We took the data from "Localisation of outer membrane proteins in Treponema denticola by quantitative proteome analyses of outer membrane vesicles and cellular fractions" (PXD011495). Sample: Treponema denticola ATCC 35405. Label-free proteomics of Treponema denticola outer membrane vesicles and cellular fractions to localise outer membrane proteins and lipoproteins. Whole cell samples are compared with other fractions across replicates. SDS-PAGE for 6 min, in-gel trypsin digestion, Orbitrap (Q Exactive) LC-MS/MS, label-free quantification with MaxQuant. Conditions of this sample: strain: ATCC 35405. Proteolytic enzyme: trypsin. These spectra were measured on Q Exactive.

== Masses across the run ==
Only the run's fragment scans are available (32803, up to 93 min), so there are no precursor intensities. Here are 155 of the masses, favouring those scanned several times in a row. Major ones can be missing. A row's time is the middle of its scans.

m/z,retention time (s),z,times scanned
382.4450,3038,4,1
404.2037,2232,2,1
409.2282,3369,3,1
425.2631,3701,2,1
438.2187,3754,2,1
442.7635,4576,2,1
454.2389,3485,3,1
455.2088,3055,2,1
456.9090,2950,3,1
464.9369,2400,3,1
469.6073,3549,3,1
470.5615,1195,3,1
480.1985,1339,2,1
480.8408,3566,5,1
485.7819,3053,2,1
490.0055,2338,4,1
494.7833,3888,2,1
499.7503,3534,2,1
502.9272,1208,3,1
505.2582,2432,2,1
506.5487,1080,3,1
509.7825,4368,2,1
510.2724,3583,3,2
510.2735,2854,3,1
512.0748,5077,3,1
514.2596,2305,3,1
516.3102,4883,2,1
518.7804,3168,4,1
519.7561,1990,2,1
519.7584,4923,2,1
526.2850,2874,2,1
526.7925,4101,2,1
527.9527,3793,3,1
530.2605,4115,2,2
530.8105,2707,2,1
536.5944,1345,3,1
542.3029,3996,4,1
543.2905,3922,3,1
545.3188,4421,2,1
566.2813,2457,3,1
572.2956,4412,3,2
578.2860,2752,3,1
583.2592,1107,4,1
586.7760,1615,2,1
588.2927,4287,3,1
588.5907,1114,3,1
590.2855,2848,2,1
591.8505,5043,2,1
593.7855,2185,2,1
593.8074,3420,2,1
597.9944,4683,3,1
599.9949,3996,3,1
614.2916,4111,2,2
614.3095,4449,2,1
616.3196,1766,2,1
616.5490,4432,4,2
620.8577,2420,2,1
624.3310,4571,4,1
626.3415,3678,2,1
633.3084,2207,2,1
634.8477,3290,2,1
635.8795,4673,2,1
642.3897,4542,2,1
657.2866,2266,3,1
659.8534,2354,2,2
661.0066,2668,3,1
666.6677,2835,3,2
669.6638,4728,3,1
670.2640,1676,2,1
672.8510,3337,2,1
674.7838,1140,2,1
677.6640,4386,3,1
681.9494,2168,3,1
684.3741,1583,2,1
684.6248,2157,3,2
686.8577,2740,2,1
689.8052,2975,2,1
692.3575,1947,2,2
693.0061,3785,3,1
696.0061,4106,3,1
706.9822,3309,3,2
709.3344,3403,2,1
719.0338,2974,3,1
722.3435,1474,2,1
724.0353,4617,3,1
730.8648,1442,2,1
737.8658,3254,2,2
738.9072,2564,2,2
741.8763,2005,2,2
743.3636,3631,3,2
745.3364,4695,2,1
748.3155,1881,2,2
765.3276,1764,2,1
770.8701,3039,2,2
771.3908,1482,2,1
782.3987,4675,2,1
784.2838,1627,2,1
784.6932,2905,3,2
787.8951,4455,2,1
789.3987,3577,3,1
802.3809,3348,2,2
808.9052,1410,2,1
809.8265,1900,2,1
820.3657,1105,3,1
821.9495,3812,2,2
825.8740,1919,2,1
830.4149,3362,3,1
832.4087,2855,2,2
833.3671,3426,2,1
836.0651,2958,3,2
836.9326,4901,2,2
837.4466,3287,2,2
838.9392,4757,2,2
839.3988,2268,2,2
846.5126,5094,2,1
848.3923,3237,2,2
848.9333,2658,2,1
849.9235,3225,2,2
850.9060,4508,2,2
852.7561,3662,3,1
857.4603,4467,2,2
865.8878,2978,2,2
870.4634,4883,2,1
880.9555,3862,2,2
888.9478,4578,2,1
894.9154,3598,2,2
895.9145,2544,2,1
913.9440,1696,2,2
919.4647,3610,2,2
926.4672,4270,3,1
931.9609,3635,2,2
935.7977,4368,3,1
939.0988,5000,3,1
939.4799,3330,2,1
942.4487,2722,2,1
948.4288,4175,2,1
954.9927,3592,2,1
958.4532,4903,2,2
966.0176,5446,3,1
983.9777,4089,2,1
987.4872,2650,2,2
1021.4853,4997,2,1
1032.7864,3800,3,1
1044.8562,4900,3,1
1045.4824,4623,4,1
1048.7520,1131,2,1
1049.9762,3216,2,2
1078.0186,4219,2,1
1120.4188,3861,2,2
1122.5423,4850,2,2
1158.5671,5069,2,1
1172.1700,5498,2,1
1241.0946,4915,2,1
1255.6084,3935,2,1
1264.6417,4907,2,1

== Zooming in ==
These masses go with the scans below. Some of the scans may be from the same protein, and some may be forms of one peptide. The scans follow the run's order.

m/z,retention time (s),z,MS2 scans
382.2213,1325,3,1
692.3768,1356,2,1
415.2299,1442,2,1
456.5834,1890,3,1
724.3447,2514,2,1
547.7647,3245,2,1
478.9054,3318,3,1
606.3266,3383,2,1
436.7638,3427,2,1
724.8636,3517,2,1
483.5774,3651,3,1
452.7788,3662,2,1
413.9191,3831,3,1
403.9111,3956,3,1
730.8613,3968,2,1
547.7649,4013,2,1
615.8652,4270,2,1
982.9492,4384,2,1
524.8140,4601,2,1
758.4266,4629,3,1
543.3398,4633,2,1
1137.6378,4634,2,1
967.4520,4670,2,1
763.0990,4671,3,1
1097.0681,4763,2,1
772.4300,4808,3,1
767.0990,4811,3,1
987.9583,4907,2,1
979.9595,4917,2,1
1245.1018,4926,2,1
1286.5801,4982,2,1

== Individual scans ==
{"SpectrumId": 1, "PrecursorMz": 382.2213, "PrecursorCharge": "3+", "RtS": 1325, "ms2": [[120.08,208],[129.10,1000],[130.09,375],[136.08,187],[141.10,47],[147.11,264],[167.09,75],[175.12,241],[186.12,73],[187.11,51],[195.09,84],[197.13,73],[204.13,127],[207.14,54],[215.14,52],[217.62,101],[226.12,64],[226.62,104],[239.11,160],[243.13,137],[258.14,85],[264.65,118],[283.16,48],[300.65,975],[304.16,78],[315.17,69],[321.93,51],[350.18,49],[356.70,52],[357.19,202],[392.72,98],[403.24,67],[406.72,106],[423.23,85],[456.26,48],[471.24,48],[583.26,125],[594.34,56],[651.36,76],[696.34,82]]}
Possible sequences:
1) KTHINKFEK [very likely, 90%]
Source protein: Phosphatidylglycerol lysyltransferase C-terminal domain-containing protein (TDE_2675, Q73JA0)
Fragment ions:
Imm-F: 120.08
y1-H2O: 129.10
y1-NH3: 130.09
y1: 147.11
y2-H2O: 258.14
b3-NH3: 350.18
y3: 423.23
b5: 594.34

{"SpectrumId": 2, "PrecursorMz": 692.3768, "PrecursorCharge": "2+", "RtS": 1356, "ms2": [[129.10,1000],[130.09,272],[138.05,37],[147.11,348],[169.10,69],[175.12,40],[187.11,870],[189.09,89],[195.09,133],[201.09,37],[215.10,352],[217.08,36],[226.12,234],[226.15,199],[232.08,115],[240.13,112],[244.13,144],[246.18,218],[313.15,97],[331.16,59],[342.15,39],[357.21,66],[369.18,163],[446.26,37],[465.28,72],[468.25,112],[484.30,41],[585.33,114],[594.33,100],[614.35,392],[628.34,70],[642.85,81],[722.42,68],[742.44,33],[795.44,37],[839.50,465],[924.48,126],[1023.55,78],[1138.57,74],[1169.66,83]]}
Possible sequences:
1) DVSDKPKPAAEVK [near certain, 99%]
Source protein: Uncharacterized protein (TDE_2611, Q73JG4)
Fragment ions:
y1-H2O: 129.10
y1-NH3: 130.09
y1: 147.11
internal PA: 169.10
a2: 187.11
internal AE: 201.09
b2: 215.10
internal KP: 226.15
internal PAA: 240.13
internal DK: 244.13
y2: 246.18
internal SDK-H2O: 313.15
internal SDK: 331.16
y3-H2O: 357.21
internal PAAE: 369.18
y4: 446.26
internal PKPAA: 465.28
internal PAAEV: 468.25
y9++: 484.30
y11++: 585.33
internal PKPAAE: 594.33
y6: 614.35
y7: 742.44
y8: 839.50
b11: 1138.57
y11: 1169.66

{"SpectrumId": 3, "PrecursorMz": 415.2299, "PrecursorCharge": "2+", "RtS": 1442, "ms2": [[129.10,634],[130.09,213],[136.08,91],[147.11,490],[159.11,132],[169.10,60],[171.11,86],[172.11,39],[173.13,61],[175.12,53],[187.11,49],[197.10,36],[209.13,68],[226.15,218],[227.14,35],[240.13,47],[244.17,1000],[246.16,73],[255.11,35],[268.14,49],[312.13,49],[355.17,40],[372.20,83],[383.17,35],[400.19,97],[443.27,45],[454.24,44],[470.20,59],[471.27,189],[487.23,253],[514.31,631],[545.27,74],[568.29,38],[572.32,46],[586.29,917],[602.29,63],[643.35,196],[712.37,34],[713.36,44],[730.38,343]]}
Possible sequences:
1) VSAGRDPK [near certain, 99%]
Source protein: Tyrosine phenol-lyase (tpl, Q73NN4)
Fragment ions:
y1-H2O: 129.10
y1-NH3: 130.09
y1: 147.11
a2: 159.11
b2-H2O: 169.10
b2: 187.11
y2-H2O: 226.15
y2-NH3: 227.14
b3-H2O: 240.13
y2: 244.17
internal SAGR: 372.20
internal AGRD: 400.19
a5: 443.27
b5-NH3: 454.24
b5: 471.27
b6-H2O: 568.29
y5: 572.32
b6: 586.29
y6: 643.35
y7-H2O: 712.37
y7-NH3: 713.36
y7: 730.38

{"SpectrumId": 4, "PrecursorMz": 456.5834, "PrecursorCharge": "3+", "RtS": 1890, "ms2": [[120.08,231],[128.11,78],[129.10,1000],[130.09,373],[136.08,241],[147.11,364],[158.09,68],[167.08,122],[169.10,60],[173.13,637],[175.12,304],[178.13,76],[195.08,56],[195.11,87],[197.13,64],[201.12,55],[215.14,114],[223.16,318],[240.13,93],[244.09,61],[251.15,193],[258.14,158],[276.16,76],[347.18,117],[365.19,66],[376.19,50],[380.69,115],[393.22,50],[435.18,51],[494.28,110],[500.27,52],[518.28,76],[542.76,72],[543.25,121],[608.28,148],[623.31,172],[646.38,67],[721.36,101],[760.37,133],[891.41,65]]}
Possible sequences:
1) HINENLKEIEK selected as M+1 [near certain, 99%]
Source protein: Uncharacterized protein (TDE_2611, Q73JG4)
Fragment ions:
y1-H2O: 129.10
y1-NH3: 130.09
y1: 147.11
a2: 223.16
b2: 251.15
y2-H2O: 258.14
y2: 276.16
b3-H2O: 347.18
b3: 365.19
y4-H2O: 500.27
y4: 518.28
b5: 608.28
y5: 646.38
b6: 721.36

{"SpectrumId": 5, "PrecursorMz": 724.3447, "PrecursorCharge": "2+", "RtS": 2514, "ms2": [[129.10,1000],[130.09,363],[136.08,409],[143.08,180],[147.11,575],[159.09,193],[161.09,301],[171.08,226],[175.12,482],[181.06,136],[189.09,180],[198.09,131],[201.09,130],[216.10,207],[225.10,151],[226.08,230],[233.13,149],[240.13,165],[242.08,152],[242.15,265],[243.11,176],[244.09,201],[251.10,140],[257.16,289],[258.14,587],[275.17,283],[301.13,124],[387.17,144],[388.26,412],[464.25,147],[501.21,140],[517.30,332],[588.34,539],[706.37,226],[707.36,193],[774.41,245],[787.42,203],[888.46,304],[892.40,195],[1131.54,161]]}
Possible sequences:
1) TSQNENWAELQK [near certain, 99%]
Source protein: Uncharacterized protein (TDE_2611, Q73JG4)
Fragment ions:
y1-H2O: 129.10
y1-NH3: 130.09
y1: 147.11
Imm-W: 159.09
a2: 161.09
b2-H2O: 171.08
b2: 189.09
internal SQ-H2O: 198.09
internal AE: 201.09
internal SQ: 216.10
internal NE-H2O: 226.08
internal LQ: 242.15
internal QN: 243.11
internal NE: 244.09
y2-H2O: 257.16
y2-NH3: 258.14
y2: 275.17
internal NW: 301.13
internal WAE: 387.17
y3: 388.26
internal ENWA: 501.21
y4: 517.30
y5: 588.34
y6: 774.41
y7: 888.46
y9: 1131.54

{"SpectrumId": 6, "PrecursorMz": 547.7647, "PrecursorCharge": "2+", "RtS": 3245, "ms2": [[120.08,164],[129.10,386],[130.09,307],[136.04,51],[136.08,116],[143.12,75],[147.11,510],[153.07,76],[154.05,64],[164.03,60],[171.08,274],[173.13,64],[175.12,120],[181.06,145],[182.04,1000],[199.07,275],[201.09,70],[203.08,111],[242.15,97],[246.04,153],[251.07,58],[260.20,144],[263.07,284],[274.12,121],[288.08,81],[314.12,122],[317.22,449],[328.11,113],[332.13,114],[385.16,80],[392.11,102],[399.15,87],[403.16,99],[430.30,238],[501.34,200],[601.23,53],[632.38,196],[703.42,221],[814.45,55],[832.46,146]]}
Possible sequences:
1) DM(ox)EAMAIGLK [near certain, 99%]
Source protein: Tyrosine phenol-lyase (tpl, Q73NN4)
Fragment ions:
y1-H2O: 129.10
y1-NH3: 130.09
y1: 147.11
b2-CH4SO: 199.07
internal EA: 201.09
internal AM: 203.08
internal AIG: 242.15
y2: 260.20
b2: 263.07
internal AMA: 274.12
internal EAM-H2O: 314.12
y3: 317.22
b3-CH4SO: 328.11
internal EAM: 332.13
b3: 392.11
b4-CH4SO: 399.15
internal EAMA: 403.16
y4: 430.30
y5: 501.34
b6-CH4SO: 601.23
y6: 632.38
y7: 703.42
y8-H2O: 814.45
y8: 832.46

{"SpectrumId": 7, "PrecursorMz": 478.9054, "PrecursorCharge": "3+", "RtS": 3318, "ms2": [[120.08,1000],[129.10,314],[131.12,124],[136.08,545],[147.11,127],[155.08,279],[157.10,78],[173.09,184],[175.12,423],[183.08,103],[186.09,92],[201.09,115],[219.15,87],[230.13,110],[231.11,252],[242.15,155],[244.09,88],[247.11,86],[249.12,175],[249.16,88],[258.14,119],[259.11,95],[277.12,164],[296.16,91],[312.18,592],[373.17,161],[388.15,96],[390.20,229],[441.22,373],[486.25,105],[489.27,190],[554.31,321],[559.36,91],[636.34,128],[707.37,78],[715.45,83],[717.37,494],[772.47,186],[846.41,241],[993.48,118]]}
Possible sequences:
1) EALQFEYIEHR [near certain, 99%]
Source protein: Tyrosine phenol-lyase (tpl, Q73NN4)
Fragment ions:
Imm-F: 120.08
Imm-Y: 136.08
a2: 173.09
y1: 175.12
b2-H2O: 183.08
b2: 201.09
internal LQ: 242.15
internal FE-CO: 249.12
internal FE-H2O: 259.11
internal FE: 277.12
b3-H2O: 296.16
y2: 312.18
y3: 441.22
y4: 554.31
y5: 717.37
y6: 846.41
y7: 993.48

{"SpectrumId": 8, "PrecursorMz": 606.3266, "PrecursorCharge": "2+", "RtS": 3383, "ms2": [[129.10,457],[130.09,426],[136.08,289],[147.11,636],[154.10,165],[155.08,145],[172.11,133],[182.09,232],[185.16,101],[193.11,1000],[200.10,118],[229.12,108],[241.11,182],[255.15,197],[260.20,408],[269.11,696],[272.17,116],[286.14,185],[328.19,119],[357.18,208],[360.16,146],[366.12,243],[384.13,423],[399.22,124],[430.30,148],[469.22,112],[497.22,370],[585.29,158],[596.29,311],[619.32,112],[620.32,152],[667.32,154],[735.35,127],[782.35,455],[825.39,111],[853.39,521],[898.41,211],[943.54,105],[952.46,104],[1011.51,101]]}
Possible sequences:
1) HMDIVADAVIK [near certain, 99%]
Source protein: Tyrosine phenol-lyase (tpl, Q73NN4)
Fragment ions:
y1-H2O: 129.10
y1-NH3: 130.09
y1: 147.11
internal DI: 229.12
a2: 241.11
y2: 260.20
b2: 269.11
internal VAD: 286.14
internal DIV: 328.19
internal VADA: 357.18
internal MDI: 360.16
b3-H2O: 366.12
b3: 384.13
internal DIVA: 399.22
y4: 430.30
a4: 469.22
b4: 497.22
b5: 596.29
b6: 667.32
b7: 782.35
a8: 825.39
b8: 853.39
y9: 943.54
b9: 952.46

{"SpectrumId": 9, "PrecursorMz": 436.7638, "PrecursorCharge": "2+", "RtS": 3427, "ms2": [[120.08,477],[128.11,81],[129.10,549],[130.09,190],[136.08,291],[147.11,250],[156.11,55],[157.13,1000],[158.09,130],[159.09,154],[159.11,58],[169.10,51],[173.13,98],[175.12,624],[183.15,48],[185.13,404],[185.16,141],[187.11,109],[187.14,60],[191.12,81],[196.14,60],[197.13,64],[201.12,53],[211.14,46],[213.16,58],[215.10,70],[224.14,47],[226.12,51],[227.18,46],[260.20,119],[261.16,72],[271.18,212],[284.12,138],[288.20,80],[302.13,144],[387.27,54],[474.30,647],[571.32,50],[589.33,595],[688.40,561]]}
Possible sequences:
1) ALVDSVLR [near certain, 99%]
Source protein: Uncharacterized protein (TDE_2611, Q73JG4)
Fragment ions:
a2: 157.13
y1-NH3: 158.09
internal SV-CO: 159.11
internal SV-H2O: 169.10
y1: 175.12
b2: 185.13
internal LV-CO: 185.16
internal SV: 187.11
internal LV: 213.16
internal VD: 215.10
y2-NH3: 271.18
internal VDS-H2O: 284.12
y2: 288.20
internal VDS: 302.13
y3: 387.27
y4: 474.30
y5-H2O: 571.32
y5: 589.33
y6: 688.40

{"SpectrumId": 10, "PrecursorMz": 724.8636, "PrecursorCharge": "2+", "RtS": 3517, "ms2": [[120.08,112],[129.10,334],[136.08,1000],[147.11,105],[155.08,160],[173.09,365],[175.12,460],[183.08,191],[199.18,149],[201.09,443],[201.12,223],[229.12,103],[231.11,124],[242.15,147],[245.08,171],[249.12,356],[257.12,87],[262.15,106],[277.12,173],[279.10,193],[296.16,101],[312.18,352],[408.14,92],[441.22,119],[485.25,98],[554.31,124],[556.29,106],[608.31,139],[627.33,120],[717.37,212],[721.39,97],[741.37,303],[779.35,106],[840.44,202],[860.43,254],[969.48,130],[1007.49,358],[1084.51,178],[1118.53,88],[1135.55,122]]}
Compared with scan 7, the neutral mass is about 14.02 Da heavier. Recurring here: scan 7's b2, y1, y2, y3, y4 and y5. Shifted by that mass: scan 7's y6 to 860.43, y7 to 1007.49.
Possible sequences:
1) EALQFE(me)YIEHR [very likely, 90%]
Source protein: Tyrosine phenol-lyase (tpl, Q73NN4)
Fragment ions:
Imm-F: 120.08
Imm-Y: 136.08
a2: 173.09
y1: 175.12
b2-H2O: 183.08
b2: 201.09
internal LQ: 242.15
b3-H2O: 296.16
y2: 312.18
y3: 441.22
y4: 554.31
y5: 717.37
y6: 860.43
y7: 1007.49
y8-NH3: 1118.53
y8: 1135.55

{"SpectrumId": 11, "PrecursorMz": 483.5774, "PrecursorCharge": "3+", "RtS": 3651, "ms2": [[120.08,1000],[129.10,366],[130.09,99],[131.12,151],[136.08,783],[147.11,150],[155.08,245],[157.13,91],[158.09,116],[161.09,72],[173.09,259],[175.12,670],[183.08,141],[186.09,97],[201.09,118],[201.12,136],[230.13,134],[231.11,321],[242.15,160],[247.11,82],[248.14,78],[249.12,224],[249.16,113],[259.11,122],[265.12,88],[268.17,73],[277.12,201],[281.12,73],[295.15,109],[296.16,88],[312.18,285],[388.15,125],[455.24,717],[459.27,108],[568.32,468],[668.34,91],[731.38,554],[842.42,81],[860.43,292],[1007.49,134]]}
The same neutral mass as scan 10, at another charge, but 2 min later. A modification may sit on another residue here, which would move the fragments between the two sites. Recurring here: that scan's b2, y1, y2, y6 and y7.
Possible sequences:
1) EALQFEYIE(me)HR [very likely, 90%]
Source protein: Tyrosine phenol-lyase (tpl, Q73NN4)
Fragment ions:
Imm-F: 120.08
Imm-Y: 136.08
y1-NH3: 158.09
a2: 173.09
y1: 175.12
b2-H2O: 183.08
b2: 201.09
internal LQ: 242.15
internal FE-CO: 249.12
internal FE-H2O: 259.11
internal FE: 277.12
internal E(me)H: 281.12
y2-NH3: 295.15
b3-H2O: 296.16
y2: 312.18
y3: 455.24
y4: 568.32
y5: 731.38
y6-H2O: 842.42
y6: 860.43
y7: 1007.49

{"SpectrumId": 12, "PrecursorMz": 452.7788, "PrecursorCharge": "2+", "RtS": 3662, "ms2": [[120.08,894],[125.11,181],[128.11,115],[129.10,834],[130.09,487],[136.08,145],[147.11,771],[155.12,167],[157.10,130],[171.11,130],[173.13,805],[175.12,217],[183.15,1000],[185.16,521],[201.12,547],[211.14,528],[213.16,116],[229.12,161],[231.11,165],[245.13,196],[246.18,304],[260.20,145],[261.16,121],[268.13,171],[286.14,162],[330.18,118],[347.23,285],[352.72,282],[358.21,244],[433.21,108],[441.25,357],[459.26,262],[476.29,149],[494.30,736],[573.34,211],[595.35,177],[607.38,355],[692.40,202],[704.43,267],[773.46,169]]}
Possible sequences:
1) LSPIFTVK [near certain, 99%]
Source protein: Cobyrinic acid a,c-diamide synthase, putative (TDE_2658, Q73JB7)
Fragment ions:
Imm-F: 120.08
y1-H2O: 129.10
y1-NH3: 130.09
y1: 147.11
a2: 173.13
internal PI-CO: 183.15
b2: 201.12
internal PI: 211.14
y2: 246.18
internal IF: 261.16
y3: 347.23
y6++: 352.72
internal PIF: 358.21
internal PIFT: 459.26
y4-H2O: 476.29
y4: 494.30
y5: 607.38
y6: 704.43
y7-H2O: 773.46

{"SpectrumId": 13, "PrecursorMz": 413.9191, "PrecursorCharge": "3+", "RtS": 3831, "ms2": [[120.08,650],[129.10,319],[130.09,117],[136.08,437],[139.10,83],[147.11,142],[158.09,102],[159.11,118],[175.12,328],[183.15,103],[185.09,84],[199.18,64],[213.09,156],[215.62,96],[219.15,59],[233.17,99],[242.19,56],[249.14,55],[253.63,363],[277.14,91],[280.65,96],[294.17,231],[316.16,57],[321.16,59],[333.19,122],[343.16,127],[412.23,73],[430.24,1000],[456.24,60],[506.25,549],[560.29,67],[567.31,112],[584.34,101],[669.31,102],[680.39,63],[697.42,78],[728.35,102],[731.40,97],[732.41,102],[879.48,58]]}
Possible sequences:
1) LKLDNLIPSAR [near certain, 99%]
Source protein: DUF459 domain-containing protein (TDE_1336, Q73N20)
Fragment ions:
y1-NH3: 158.09
y1: 175.12
y4++: 215.62
b2: 242.19
y3-NH3: 316.16
y3: 333.19
internal LDN: 343.16
y4-H2O: 412.23
y4: 430.24
internal LDNL: 456.24
b5-NH3: 567.31
b5: 584.34
b6-NH3: 680.39
b6: 697.42

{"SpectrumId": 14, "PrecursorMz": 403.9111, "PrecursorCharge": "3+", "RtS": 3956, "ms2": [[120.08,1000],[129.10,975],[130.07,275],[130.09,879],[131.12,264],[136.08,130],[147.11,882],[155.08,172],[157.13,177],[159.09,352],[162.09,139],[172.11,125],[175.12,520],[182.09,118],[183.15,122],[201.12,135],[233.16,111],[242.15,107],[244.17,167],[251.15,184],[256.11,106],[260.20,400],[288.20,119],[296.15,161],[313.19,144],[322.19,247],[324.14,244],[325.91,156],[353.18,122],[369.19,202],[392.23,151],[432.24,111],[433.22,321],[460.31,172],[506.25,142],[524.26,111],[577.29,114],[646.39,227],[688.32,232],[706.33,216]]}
Possible sequences:
1) IQALHWSILK selected as M+1 [near certain, 99%]
Source protein: Uncharacterized protein (TDE_2611, Q73JG4)
Fragment ions:
y1-H2O: 129.10
y1-NH3: 130.09
y1: 147.11
Imm-W: 159.09
b2: 242.15
y2: 260.20
b3: 313.19
internal ALH: 322.19
y6++: 392.23
y4: 460.31
internal LHWS: 524.26
y5: 646.39

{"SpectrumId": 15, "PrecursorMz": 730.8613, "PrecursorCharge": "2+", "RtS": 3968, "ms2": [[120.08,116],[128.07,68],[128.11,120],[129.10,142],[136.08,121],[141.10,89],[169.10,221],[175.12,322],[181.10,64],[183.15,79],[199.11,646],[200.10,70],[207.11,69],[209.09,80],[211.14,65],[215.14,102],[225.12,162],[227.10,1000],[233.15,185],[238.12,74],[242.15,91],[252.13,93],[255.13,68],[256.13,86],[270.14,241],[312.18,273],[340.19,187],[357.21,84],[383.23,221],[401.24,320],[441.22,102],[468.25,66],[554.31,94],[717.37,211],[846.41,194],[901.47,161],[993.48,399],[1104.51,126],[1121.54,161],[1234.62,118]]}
Against scan 7, the neutral mass is about 26.01 Da heavier. Shared peaks include that scan's y1, y2, y3, y4, y5, y6 and y7. Shifted by that mass: scan 7's b2 to 227.10.
Possible sequences:
1) (+26)-EALQFEYIEHR [very likely, 85%]
Source protein: Tyrosine phenol-lyase (tpl, Q73NN4)
Fragment ions:
Imm-F: 120.08
a1: 128.07
Imm-Y: 136.08
y1: 175.12
a2: 199.11
b2-H2O: 209.09
b2: 227.10
internal LQ: 242.15
y2: 312.18
b3: 340.19
y3: 441.22
b4: 468.25
y4: 554.31
y5: 717.37
y6: 846.41
y7: 993.48
y8-NH3: 1104.51
y8: 1121.54
y9: 1234.62

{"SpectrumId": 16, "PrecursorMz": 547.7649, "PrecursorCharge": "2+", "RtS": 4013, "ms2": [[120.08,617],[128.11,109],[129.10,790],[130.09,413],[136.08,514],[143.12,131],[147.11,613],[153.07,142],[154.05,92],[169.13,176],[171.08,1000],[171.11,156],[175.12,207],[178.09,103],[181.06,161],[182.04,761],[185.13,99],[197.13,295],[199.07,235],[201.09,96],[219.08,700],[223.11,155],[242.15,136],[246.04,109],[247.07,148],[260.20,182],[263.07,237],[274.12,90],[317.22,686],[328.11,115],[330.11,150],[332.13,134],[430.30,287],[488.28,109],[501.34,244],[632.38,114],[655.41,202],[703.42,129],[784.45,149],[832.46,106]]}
Same precursor as scan 6, but 13 min later. Recurring here: that scan's y1, y2, y3, y4, y5, y6, y7 and y8.
Possible sequences:
1) DM(ox)EAMAIGLK [near certain, 99%]
Source protein: Tyrosine phenol-lyase (tpl, Q73NN4)
Fragment ions:
y1-H2O: 129.10
y1-NH3: 130.09
y1: 147.11
b2-CH4SO: 199.07
internal AIG: 242.15
y2: 260.20
b2: 263.07
internal AMA: 274.12
y3: 317.22
b3-CH4SO: 328.11
internal EAM: 332.13
y4: 430.30
y5: 501.34
y6: 632.38
y7: 703.42
y8: 832.46

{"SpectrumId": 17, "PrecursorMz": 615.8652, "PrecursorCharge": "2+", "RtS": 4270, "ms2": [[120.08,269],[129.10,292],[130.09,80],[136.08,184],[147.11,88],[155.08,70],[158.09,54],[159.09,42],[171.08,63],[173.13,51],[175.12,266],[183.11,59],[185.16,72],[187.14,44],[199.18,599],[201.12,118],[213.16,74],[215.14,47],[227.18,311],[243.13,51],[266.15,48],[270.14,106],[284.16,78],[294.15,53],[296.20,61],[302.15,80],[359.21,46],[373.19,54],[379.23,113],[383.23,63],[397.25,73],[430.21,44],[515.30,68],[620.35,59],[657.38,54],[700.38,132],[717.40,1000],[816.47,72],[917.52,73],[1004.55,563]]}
Possible sequences:
1) IISTVPGFAGLR [near certain, 99%]
Source protein: Uncharacterized protein (TDE_2611, Q73JG4)
Fragment ions:
Imm-F: 120.08
internal PG: 155.08
y1-NH3: 158.09
internal IS-CO: 173.13
y1: 175.12
internal IS-H2O: 183.11
a2: 199.18
internal IS: 201.12
b2: 227.18
b3-H2O: 296.20
internal PGF: 302.15
y7++: 359.21
internal PGFA: 373.19
b4-H2O: 397.25
internal PGFAG: 430.21
y6: 620.35
y7-NH3: 700.38
y7: 717.40
y8: 816.47
y9: 917.52
y10: 1004.55

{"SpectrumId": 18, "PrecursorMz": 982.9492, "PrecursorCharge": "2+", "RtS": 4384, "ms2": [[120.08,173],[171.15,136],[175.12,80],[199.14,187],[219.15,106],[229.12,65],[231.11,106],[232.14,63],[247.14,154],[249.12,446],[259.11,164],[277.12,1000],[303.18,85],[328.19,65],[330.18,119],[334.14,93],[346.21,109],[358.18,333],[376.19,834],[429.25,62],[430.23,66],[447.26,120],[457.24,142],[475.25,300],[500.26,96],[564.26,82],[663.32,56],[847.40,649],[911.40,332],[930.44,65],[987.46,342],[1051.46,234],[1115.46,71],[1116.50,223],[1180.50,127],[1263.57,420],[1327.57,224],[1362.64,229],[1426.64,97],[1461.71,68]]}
Possible sequences:
1) EFVVVFEGM(ox)PSYGGM(ox)AGR [near certain, 99%]
Source protein: Tyrosine phenol-lyase (tpl, Q73NN4)
Fragment ions:
Imm-F: 120.08
internal VV-CO: 171.15
y1: 175.12
internal VV: 199.14
internal FV-CO: 219.15
y2: 232.14
internal FV: 247.14
a2: 249.12
b2-H2O: 259.11
b2: 277.12
y3: 303.18
internal FEG: 334.14
internal FVV: 346.21
b3-H2O: 358.18
b3: 376.19
a4: 447.26
b4-H2O: 457.24
b4: 475.25
y6-CH4SO: 500.26
y6: 564.26
y7-CH4SO: 663.32
y9-CH4SO: 847.40
y9: 911.40
y11-CH4SO: 1051.46
y11: 1115.46
y12-CH4SO: 1180.50
y13-CH4SO: 1327.57
y14-CH4SO: 1426.64

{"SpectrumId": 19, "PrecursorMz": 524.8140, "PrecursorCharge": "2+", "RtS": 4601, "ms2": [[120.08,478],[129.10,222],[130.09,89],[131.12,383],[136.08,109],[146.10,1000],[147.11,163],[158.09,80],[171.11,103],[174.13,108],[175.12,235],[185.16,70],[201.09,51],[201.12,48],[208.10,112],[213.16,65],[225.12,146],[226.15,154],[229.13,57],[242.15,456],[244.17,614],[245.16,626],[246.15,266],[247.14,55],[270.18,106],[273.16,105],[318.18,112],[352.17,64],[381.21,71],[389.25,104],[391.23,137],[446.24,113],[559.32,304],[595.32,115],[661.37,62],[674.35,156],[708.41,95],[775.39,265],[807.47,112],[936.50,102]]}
Possible sequences:
1) LQVLGFFPK [near certain, 99%]
Source protein: Cobyrinic acid a,c-diamide synthase, putative (TDE_2658, Q73JB7)
Fragment ions:
Imm-F: 120.08
y1-H2O: 129.10
y1-NH3: 130.09
y1: 147.11
b2-NH3: 225.12
y2-H2O: 226.15
b2: 242.15
y2: 244.17
internal VLG: 270.18
internal LGF: 318.18
internal GFF: 352.17
y3: 391.23
y5: 595.32
y6: 708.41
y7: 807.47

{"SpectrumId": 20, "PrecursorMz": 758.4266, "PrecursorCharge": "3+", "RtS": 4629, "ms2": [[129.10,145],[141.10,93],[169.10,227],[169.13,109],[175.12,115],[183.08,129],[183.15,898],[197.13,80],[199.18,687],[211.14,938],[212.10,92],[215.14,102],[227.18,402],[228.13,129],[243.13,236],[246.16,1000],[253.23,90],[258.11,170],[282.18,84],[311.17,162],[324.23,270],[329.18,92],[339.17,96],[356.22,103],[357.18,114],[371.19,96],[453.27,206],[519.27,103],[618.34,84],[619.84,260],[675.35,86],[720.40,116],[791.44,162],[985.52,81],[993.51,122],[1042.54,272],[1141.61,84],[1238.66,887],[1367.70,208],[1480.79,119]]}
Possible sequences:
1) LLEAGVPIIEPVGGHAVFLDAR [near certain, 99%]
Source protein: Tyrosine phenol-lyase (tpl, Q73NN4)
Fragment ions:
internal VP-CO: 169.13
y1: 175.12
internal PI-CO: 183.15
internal VP: 197.13
a2: 199.18
internal PI: 211.14
internal LE-CO: 215.14
b2: 227.18
internal AGV: 228.13
internal LE: 243.13
y2: 246.16
internal EAG: 258.11
y5++: 311.17
internal PII: 324.23
b3: 356.22
internal EAGV: 357.18
internal LEAG: 371.19
internal PIIE: 453.27
internal PVGGHA: 519.27
y12++: 619.84
y13-H2O++: 675.35
y6: 720.40
y7: 791.44
y9: 985.52
y10: 1042.54
y11: 1141.61
y12: 1238.66
y13: 1367.70
y14: 1480.79

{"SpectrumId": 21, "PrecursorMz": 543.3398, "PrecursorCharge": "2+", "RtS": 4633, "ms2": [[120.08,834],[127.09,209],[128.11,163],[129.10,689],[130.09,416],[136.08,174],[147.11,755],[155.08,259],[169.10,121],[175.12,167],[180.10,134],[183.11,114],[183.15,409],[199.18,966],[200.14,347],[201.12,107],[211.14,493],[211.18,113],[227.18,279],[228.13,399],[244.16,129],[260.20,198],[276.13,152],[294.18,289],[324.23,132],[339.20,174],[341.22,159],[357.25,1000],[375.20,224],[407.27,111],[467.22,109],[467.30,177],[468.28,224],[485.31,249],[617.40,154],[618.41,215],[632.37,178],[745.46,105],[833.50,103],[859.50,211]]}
Possible sequences:
1) LLNLFQPLK [near certain, 99%]
Source protein: Cobyrinic acid a,c-diamide synthase, putative (TDE_2658, Q73JB7)
Fragment ions:
Imm-F: 120.08
y1-H2O: 129.10
y1-NH3: 130.09
y1: 147.11
internal PL-CO: 183.15
a2: 199.18
internal LN-CO: 200.14
internal PL: 211.14
b2: 227.18
internal LN: 228.13
y2: 260.20
internal FQ: 276.13
internal QPL: 339.20
b3: 341.22
y3: 357.25
internal NLF: 375.20
y4-H2O: 467.30
y4-NH3: 468.28
y4: 485.31
y5: 632.37
y6: 745.46
y7: 859.50

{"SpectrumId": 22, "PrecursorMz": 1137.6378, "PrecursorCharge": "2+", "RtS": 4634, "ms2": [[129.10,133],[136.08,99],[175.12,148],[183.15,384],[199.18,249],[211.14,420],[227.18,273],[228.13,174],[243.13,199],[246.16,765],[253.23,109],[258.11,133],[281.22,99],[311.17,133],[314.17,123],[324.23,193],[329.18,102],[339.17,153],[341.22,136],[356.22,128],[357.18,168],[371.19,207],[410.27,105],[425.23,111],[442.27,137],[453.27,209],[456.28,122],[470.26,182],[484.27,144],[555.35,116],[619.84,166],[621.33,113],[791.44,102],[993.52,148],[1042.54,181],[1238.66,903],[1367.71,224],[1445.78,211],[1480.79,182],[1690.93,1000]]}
Possible sequences:
1) LLEAGVPIIEPVGGHAVFLDAR selected as M+1 [near certain, 99%]
Source protein: Tyrosine phenol-lyase (tpl, Q73NN4)
Fragment ions:
y1: 175.12
internal PI-CO: 183.15
a2: 199.18
internal PI: 211.14
b2: 227.18
internal AGV: 228.13
internal LE: 243.13
y2: 246.16
internal EAG: 258.11
internal PVGG: 311.17
internal LEA: 314.17
internal PII: 324.23
b3: 356.22
internal EAGV: 357.18
internal LEAG: 371.19
internal PIIE: 453.27
a5: 456.28
b5: 484.27
y12++: 619.84
y5: 621.33
y7: 791.44
y10: 1042.54
y12: 1238.66
y13: 1367.71
y14: 1480.79
y16: 1690.93

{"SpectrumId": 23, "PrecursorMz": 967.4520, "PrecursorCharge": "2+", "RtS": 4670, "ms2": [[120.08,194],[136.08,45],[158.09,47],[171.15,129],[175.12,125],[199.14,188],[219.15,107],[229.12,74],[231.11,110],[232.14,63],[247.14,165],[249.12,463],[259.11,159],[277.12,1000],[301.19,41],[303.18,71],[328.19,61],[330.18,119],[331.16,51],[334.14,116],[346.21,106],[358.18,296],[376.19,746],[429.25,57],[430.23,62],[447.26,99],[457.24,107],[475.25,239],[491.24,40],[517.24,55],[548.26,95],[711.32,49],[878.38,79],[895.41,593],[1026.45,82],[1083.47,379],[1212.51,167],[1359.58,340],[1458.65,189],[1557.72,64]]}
Possible sequences:
1) EFVVVFEGMPSYGGMAGR selected as M+1 [near certain, 99%]
Source protein: Tyrosine phenol-lyase (tpl, Q73NN4)
Fragment ions:
Imm-F: 120.08
Imm-Y: 136.08
y1-NH3: 158.09
internal VV-CO: 171.15
y1: 175.12
internal VV: 199.14
internal FV-CO: 219.15
y2: 232.14
internal FV: 247.14
a2: 249.12
b2-H2O: 259.11
b2: 277.12
y3: 303.18
internal FEG: 334.14
internal FVV: 346.21
b3-H2O: 358.18
b3: 376.19
a4: 447.26
b4-H2O: 457.24
b4: 475.25
y5: 491.24
y6: 548.26
y7: 711.32
y9-NH3: 878.38
y9: 895.41
y10: 1026.45
y11: 1083.47
y12: 1212.51
y13: 1359.58
y14: 1458.65
y15: 1557.72

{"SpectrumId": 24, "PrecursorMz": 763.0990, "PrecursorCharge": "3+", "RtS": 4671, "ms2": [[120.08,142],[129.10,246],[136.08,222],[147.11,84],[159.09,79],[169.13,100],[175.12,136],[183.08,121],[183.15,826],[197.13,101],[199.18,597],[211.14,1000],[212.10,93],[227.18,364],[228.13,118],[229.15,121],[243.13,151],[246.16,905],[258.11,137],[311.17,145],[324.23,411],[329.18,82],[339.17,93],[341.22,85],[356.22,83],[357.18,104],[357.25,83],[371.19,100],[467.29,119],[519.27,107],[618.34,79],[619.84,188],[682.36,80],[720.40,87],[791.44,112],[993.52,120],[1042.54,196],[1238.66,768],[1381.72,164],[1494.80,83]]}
Against scan 20, this peptide measures about 14.02 Da heavier. Recurring here: scan 20's y1, y2, y5++, y6, y7, y10, y12 and y12++. Shifted by that mass: that scan's y13 to 1381.72, y14 to 1494.80.
Possible sequences:
1) LLEAGVPIIE(me)PVGGHAVFLDAR [very likely, 90%]
Source protein: Tyrosine phenol-lyase (tpl, Q73NN4)
Fragment ions:
Imm-F: 120.08
internal VP-CO: 169.13
y1: 175.12
internal PI-CO: 183.15
internal VP: 197.13
a2: 199.18
internal PI: 211.14
b2: 227.18
internal AGV: 228.13
internal LE: 243.13
y2: 246.16
internal EAG: 258.11
y5++: 311.17
internal PII: 324.23
b3: 356.22
internal EAGV: 357.18
internal LEAG: 371.19
internal PIIE(me): 467.29
internal PVGGHA: 519.27
y12++: 619.84
y13-H2O++: 682.36
y6: 720.40
y7: 791.44
y10: 1042.54
y12: 1238.66
y13: 1381.72
y14: 1494.80

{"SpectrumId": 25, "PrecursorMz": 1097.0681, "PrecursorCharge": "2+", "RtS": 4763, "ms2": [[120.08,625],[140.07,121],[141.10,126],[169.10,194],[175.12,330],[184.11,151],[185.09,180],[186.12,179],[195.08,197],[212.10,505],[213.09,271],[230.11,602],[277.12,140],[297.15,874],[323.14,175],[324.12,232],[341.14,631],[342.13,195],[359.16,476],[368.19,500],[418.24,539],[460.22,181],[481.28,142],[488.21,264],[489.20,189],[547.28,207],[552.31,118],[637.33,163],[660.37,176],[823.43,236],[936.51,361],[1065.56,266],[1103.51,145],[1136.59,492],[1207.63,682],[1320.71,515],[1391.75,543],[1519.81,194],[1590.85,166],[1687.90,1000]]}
Possible sequences:
1) QTEFPAQALAAELYIESGVR [near certain, 99%]
Source protein: Tyrosine phenol-lyase (tpl, Q73NN4)
Fragment ions:
Imm-F: 120.08
internal PA-CO: 141.10
internal PA: 169.10
y1: 175.12
b2-H2O: 212.10
b2-NH3: 213.09
b2: 230.11
internal EF: 277.12
internal PAQ: 297.15
b3-H2O: 341.14
b3-NH3: 342.13
b3: 359.16
internal PAQA: 368.19
y4: 418.24
internal PAQAL: 481.28
b4-H2O: 488.21
b4-NH3: 489.20
y5: 547.28
internal PAQALA: 552.31
y6: 660.37
y7: 823.43
y8: 936.51
y9: 1065.56
y10: 1136.59
y11: 1207.63
y12: 1320.71
y13: 1391.75
y14: 1519.81
y15: 1590.85
y16: 1687.90

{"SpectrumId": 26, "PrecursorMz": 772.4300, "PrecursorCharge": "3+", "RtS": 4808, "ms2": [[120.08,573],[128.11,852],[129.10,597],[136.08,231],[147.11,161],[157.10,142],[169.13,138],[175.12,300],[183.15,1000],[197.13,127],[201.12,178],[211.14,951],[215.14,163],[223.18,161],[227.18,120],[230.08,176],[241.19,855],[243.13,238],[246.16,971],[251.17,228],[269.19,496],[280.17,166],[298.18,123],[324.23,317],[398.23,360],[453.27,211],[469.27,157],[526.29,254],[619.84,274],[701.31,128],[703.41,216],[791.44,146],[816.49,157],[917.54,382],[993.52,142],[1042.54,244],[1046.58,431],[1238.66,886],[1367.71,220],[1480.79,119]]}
Relative to scan 20, the neutral mass is about 42.01 Da heavier. Recurring here: that scan's y1, y2, y7, y10, y12, y12++, y13 and y14. Shifted by that mass: that scan's b2 to 269.19, b3 to 398.23.
Possible sequences:
1) (ac)-LLEAGVPIIEPVGGHAVFLDAR [very likely, 90%]
Source protein: Tyrosine phenol-lyase (tpl, Q73NN4)
Fragment ions:
Imm-F: 120.08
a1: 128.11
internal GV-CO: 129.10
internal GV: 157.10
internal VP-CO: 169.13
y1: 175.12
internal PI-CO: 183.15
internal VP: 197.13
internal PI: 211.14
internal LE-CO: 215.14
internal II: 227.18
a2: 241.19
internal LE: 243.13
y2: 246.16
b2-H2O: 251.17
b2: 269.19
internal PII: 324.23
b3: 398.23
internal PIIE: 453.27
b4: 469.27
b5: 526.29
y12++: 619.84
y7: 791.44
y10: 1042.54
y12: 1238.66
y13: 1367.71
y14: 1480.79

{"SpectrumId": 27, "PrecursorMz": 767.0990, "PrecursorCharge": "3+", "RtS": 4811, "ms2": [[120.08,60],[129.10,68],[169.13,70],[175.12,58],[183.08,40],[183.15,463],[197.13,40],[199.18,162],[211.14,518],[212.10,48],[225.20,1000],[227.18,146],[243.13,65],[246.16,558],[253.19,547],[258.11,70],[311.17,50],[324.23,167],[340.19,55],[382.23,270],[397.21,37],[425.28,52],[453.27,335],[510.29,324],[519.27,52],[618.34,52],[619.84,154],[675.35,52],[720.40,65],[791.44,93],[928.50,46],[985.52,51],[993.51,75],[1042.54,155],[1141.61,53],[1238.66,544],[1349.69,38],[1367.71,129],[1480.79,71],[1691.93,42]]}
Compared with scan 20, the neutral mass is about 26.02 Da heavier. Shared peaks include that scan's y7, y9, y10, y11, y12, y12++, y13 and y14. Moved by the same mass: that scan's b2 to 253.19, b3 to 382.23.
Possible sequences:
1) (+26)-LLEAGVPIIEPVGGHAVFLDAR [very likely, 90%]
Source protein: Tyrosine phenol-lyase (tpl, Q73NN4)
Fragment ions:
Imm-F: 120.08
internal VP-CO: 169.13
y1: 175.12
internal PI-CO: 183.15
internal VP: 197.13
internal II-CO: 199.18
internal PI: 211.14
a2: 225.20
internal II: 227.18
internal LE: 243.13
y2: 246.16
b2: 253.19
internal EAG: 258.11
y5++: 311.17
internal PII: 324.23
internal IEP: 340.19
b3: 382.23
a4: 425.28
b4: 453.27
b5: 510.29
internal PVGGHA: 519.27
y12++: 619.84
y13-H2O++: 675.35
y6: 720.40
y7: 791.44
y8: 928.50
y9: 985.52
y10: 1042.54
y11: 1141.61
y12: 1238.66
y13-H2O: 1349.69
y13: 1367.71
y14: 1480.79

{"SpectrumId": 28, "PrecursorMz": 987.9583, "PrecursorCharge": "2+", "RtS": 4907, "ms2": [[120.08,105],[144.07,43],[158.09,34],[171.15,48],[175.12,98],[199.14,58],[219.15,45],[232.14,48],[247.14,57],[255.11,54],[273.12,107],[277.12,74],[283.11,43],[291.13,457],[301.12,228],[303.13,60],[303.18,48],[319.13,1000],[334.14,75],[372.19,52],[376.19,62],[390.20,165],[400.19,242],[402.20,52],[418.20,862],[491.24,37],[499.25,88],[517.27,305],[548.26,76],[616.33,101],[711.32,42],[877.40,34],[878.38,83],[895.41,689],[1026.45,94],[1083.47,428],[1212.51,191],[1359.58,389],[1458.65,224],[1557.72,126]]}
Relative to scan 18, the neutral mass is about 10.02 Da heavier. Shared peaks include scan 18's y1, y2 and y3.
Possible sequences:
1) (ac)-EFVVVFEGMPSYGGMAGR [likely, 75%]
Source protein: Tyrosine phenol-lyase (tpl, Q73NN4), if the peptide is right
Fragment ions:
Imm-F: 120.08
a1: 144.07
y1-NH3: 158.09
internal VV-CO: 171.15
y1: 175.12
internal VV: 199.14
internal FV-CO: 219.15
y2: 232.14
internal FV: 247.14
internal FE: 277.12
a2: 291.13
b2-H2O: 301.12
y3: 303.18
b2: 319.13
internal FEG: 334.14
internal VFE: 376.19
a3: 390.20
b3-H2O: 400.19
b3: 418.20
y5: 491.24
b4-H2O: 499.25
b4: 517.27
y6: 548.26
b5: 616.33
y7: 711.32
y9-H2O: 877.40
y9-NH3: 878.38
y9: 895.41
y10: 1026.45
y11: 1083.47
y12: 1212.51
y13: 1359.58
y14: 1458.65
y15: 1557.72

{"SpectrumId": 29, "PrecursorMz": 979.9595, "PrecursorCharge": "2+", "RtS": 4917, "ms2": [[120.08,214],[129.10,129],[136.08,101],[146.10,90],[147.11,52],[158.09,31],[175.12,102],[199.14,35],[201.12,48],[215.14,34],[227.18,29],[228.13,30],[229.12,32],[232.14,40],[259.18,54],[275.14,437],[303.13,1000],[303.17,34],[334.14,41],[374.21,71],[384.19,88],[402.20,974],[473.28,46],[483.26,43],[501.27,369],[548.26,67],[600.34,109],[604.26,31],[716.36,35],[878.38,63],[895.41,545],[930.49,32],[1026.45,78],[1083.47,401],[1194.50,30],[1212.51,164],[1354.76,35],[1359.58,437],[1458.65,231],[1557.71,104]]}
Possible sequences:
1) (+26)-EFVVVFEGMPSYGGMAGR [very likely, 90%]
Source protein: Tyrosine phenol-lyase (tpl, Q73NN4)
Fragment ions:
Imm-F: 120.08
Imm-Y: 136.08
y1-NH3: 158.09
y1: 175.12
internal VV: 199.14
y2: 232.14
a2: 275.14
b2: 303.13
internal FEG: 334.14
a3: 374.21
b3-H2O: 384.19
b3: 402.20
a4: 473.28
b4-H2O: 483.26
b4: 501.27
y6: 548.26
b5: 600.34
y9-NH3: 878.38
y9: 895.41
y10: 1026.45
y11: 1083.47
y12-H2O: 1194.50
y12: 1212.51
y13: 1359.58
y14: 1458.65
y15: 1557.71

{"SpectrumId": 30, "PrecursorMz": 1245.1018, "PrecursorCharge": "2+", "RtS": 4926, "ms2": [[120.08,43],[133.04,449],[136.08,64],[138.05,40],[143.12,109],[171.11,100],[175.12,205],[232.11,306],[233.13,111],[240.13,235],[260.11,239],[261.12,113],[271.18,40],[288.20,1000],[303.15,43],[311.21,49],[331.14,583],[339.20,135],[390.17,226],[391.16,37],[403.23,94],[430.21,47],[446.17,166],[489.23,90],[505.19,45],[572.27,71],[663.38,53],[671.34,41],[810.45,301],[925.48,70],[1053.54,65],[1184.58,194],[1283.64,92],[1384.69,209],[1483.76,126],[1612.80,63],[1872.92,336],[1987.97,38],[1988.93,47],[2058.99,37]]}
Possible sequences: not identified

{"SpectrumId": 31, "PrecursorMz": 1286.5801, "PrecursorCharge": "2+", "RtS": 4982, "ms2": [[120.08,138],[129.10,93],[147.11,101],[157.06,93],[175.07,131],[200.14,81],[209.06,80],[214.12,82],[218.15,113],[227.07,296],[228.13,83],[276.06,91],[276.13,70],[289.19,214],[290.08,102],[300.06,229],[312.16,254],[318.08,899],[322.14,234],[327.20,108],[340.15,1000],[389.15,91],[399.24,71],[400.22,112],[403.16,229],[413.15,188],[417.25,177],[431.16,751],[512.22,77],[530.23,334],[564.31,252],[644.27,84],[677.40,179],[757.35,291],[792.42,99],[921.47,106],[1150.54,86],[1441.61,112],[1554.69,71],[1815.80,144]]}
Possible sequences:
1) (ac)-DC(cam)IVNIGGFLC(cam)MNDEDLFQAAK [very likely, 85%]
Source protein: Tyrosine phenol-lyase (tpl, Q73NN4)
Fragment ions:
Imm-F: 120.08
y1-H2O: 129.10
y1: 147.11
y2-H2O: 200.14
internal VN: 214.12
y2: 218.15
internal NI: 228.13
internal FQ: 276.13
y3: 289.19
a2: 290.08
b2-H2O: 300.06
b2: 318.08
internal IVN: 327.20
y4-H2O: 399.24
y4-NH3: 400.22
a3: 403.16
b3-H2O: 413.15
y4: 417.25
b3: 431.16
b4-H2O: 512.22
b4: 530.23
y5: 564.31
b5: 644.27
y6: 677.40
b6: 757.35
y7: 792.42
y8: 921.47
y10: 1150.54
y12: 1441.61
y13: 1554.69
y16: 1815.80

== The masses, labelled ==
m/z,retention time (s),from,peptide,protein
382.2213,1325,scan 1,KTHINKFEK,Phosphatidylglycerol lysyltransferase C-terminal domain-containing protein (Q73JA0)
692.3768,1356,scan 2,DVSDKPKPAAEVK,Uncharacterized protein (Q73JG4)
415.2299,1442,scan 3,VSAGRDPK,tpl
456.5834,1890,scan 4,HINENLKEIEK selected as M+1,Uncharacterized protein (Q73JG4)
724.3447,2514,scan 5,TSQNENWAELQK,Uncharacterized protein (Q73JG4)
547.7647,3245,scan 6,DM(ox)EAMAIGLK,tpl
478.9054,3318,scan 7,EALQFEYIEHR,tpl
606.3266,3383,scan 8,HMDIVADAVIK,tpl
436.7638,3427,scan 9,ALVDSVLR,Uncharacterized protein (Q73JG4)
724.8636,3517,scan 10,EALQFE(me)YIEHR,tpl
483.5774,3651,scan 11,EALQFEYIE(me)HR,tpl
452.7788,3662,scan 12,LSPIFTVK,"Cobyrinic acid a,c-diamide synthase, putative (Q73JB7)"
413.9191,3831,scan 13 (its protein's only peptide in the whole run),LKLDNLIPSAR,DUF459 domain-containing protein (Q73N20) (rests on one peptide)
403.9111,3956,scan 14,IQALHWSILK selected as M+1,Uncharacterized protein (Q73JG4)
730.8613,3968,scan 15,(+26)-EALQFEYIEHR,tpl
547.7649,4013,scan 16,DM(ox)EAMAIGLK,tpl
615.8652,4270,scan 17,IISTVPGFAGLR,Uncharacterized protein (Q73JG4)
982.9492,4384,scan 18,EFVVVFEGM(ox)PSYGGM(ox)AGR,tpl
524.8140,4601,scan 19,LQVLGFFPK,"Cobyrinic acid a,c-diamide synthase, putative (Q73JB7)"
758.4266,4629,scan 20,LLEAGVPIIEPVGGHAVFLDAR,tpl
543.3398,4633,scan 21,LLNLFQPLK,"Cobyrinic acid a,c-diamide synthase, putative (Q73JB7)"
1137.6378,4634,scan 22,LLEAGVPIIEPVGGHAVFLDAR selected as M+1,tpl
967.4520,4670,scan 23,EFVVVFEGMPSYGGMAGR selected as M+1,tpl
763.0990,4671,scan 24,LLEAGVPIIE(me)PVGGHAVFLDAR,tpl
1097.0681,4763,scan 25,QTEFPAQALAAELYIESGVR,tpl
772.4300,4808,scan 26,(ac)-LLEAGVPIIEPVGGHAVFLDAR,tpl
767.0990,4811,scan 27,(+26)-LLEAGVPIIEPVGGHAVFLDAR,tpl
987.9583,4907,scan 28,(ac)-EFVVVFEGMPSYGGMAGR (uncertain),"tpl, if the peptide is right"
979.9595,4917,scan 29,(+26)-EFVVVFEGMPSYGGMAGR,tpl
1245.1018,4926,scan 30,no label,-
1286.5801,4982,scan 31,(ac)-DC(cam)IVNIGGFLC(cam)MNDEDLFQAAK,tpl

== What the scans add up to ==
- Scans 2, 4, 5, 9, 14 and 17: 6 peptides of Uncharacterized protein (TDE_2611, Q73JG4). These scans cover residues 45-55, 100-111, 327-336, 341-352, 430-442 and 732-739 of its 739 residues.
- Scans 3, 6, 7, 8, 10, 11, 15, 16, 18, 20, 22, 23, 24, 25, 26, 27, 29 and 31: 8 peptides of Tyrosine phenol-lyase (tpl, Q73NN4). These scans cover residues 261-321, 332-353, 361-380, 387-394 and 419-429 of its 459 residues. Scan 28 may belong here too.
- Scans 12, 19 and 21: 3 peptides of Cobyrinic acid a,c-diamide synthase, putative (TDE_2658, Q73JB7). These scans cover residues 166-174, 215-223 and 383-390 of its 429 residues.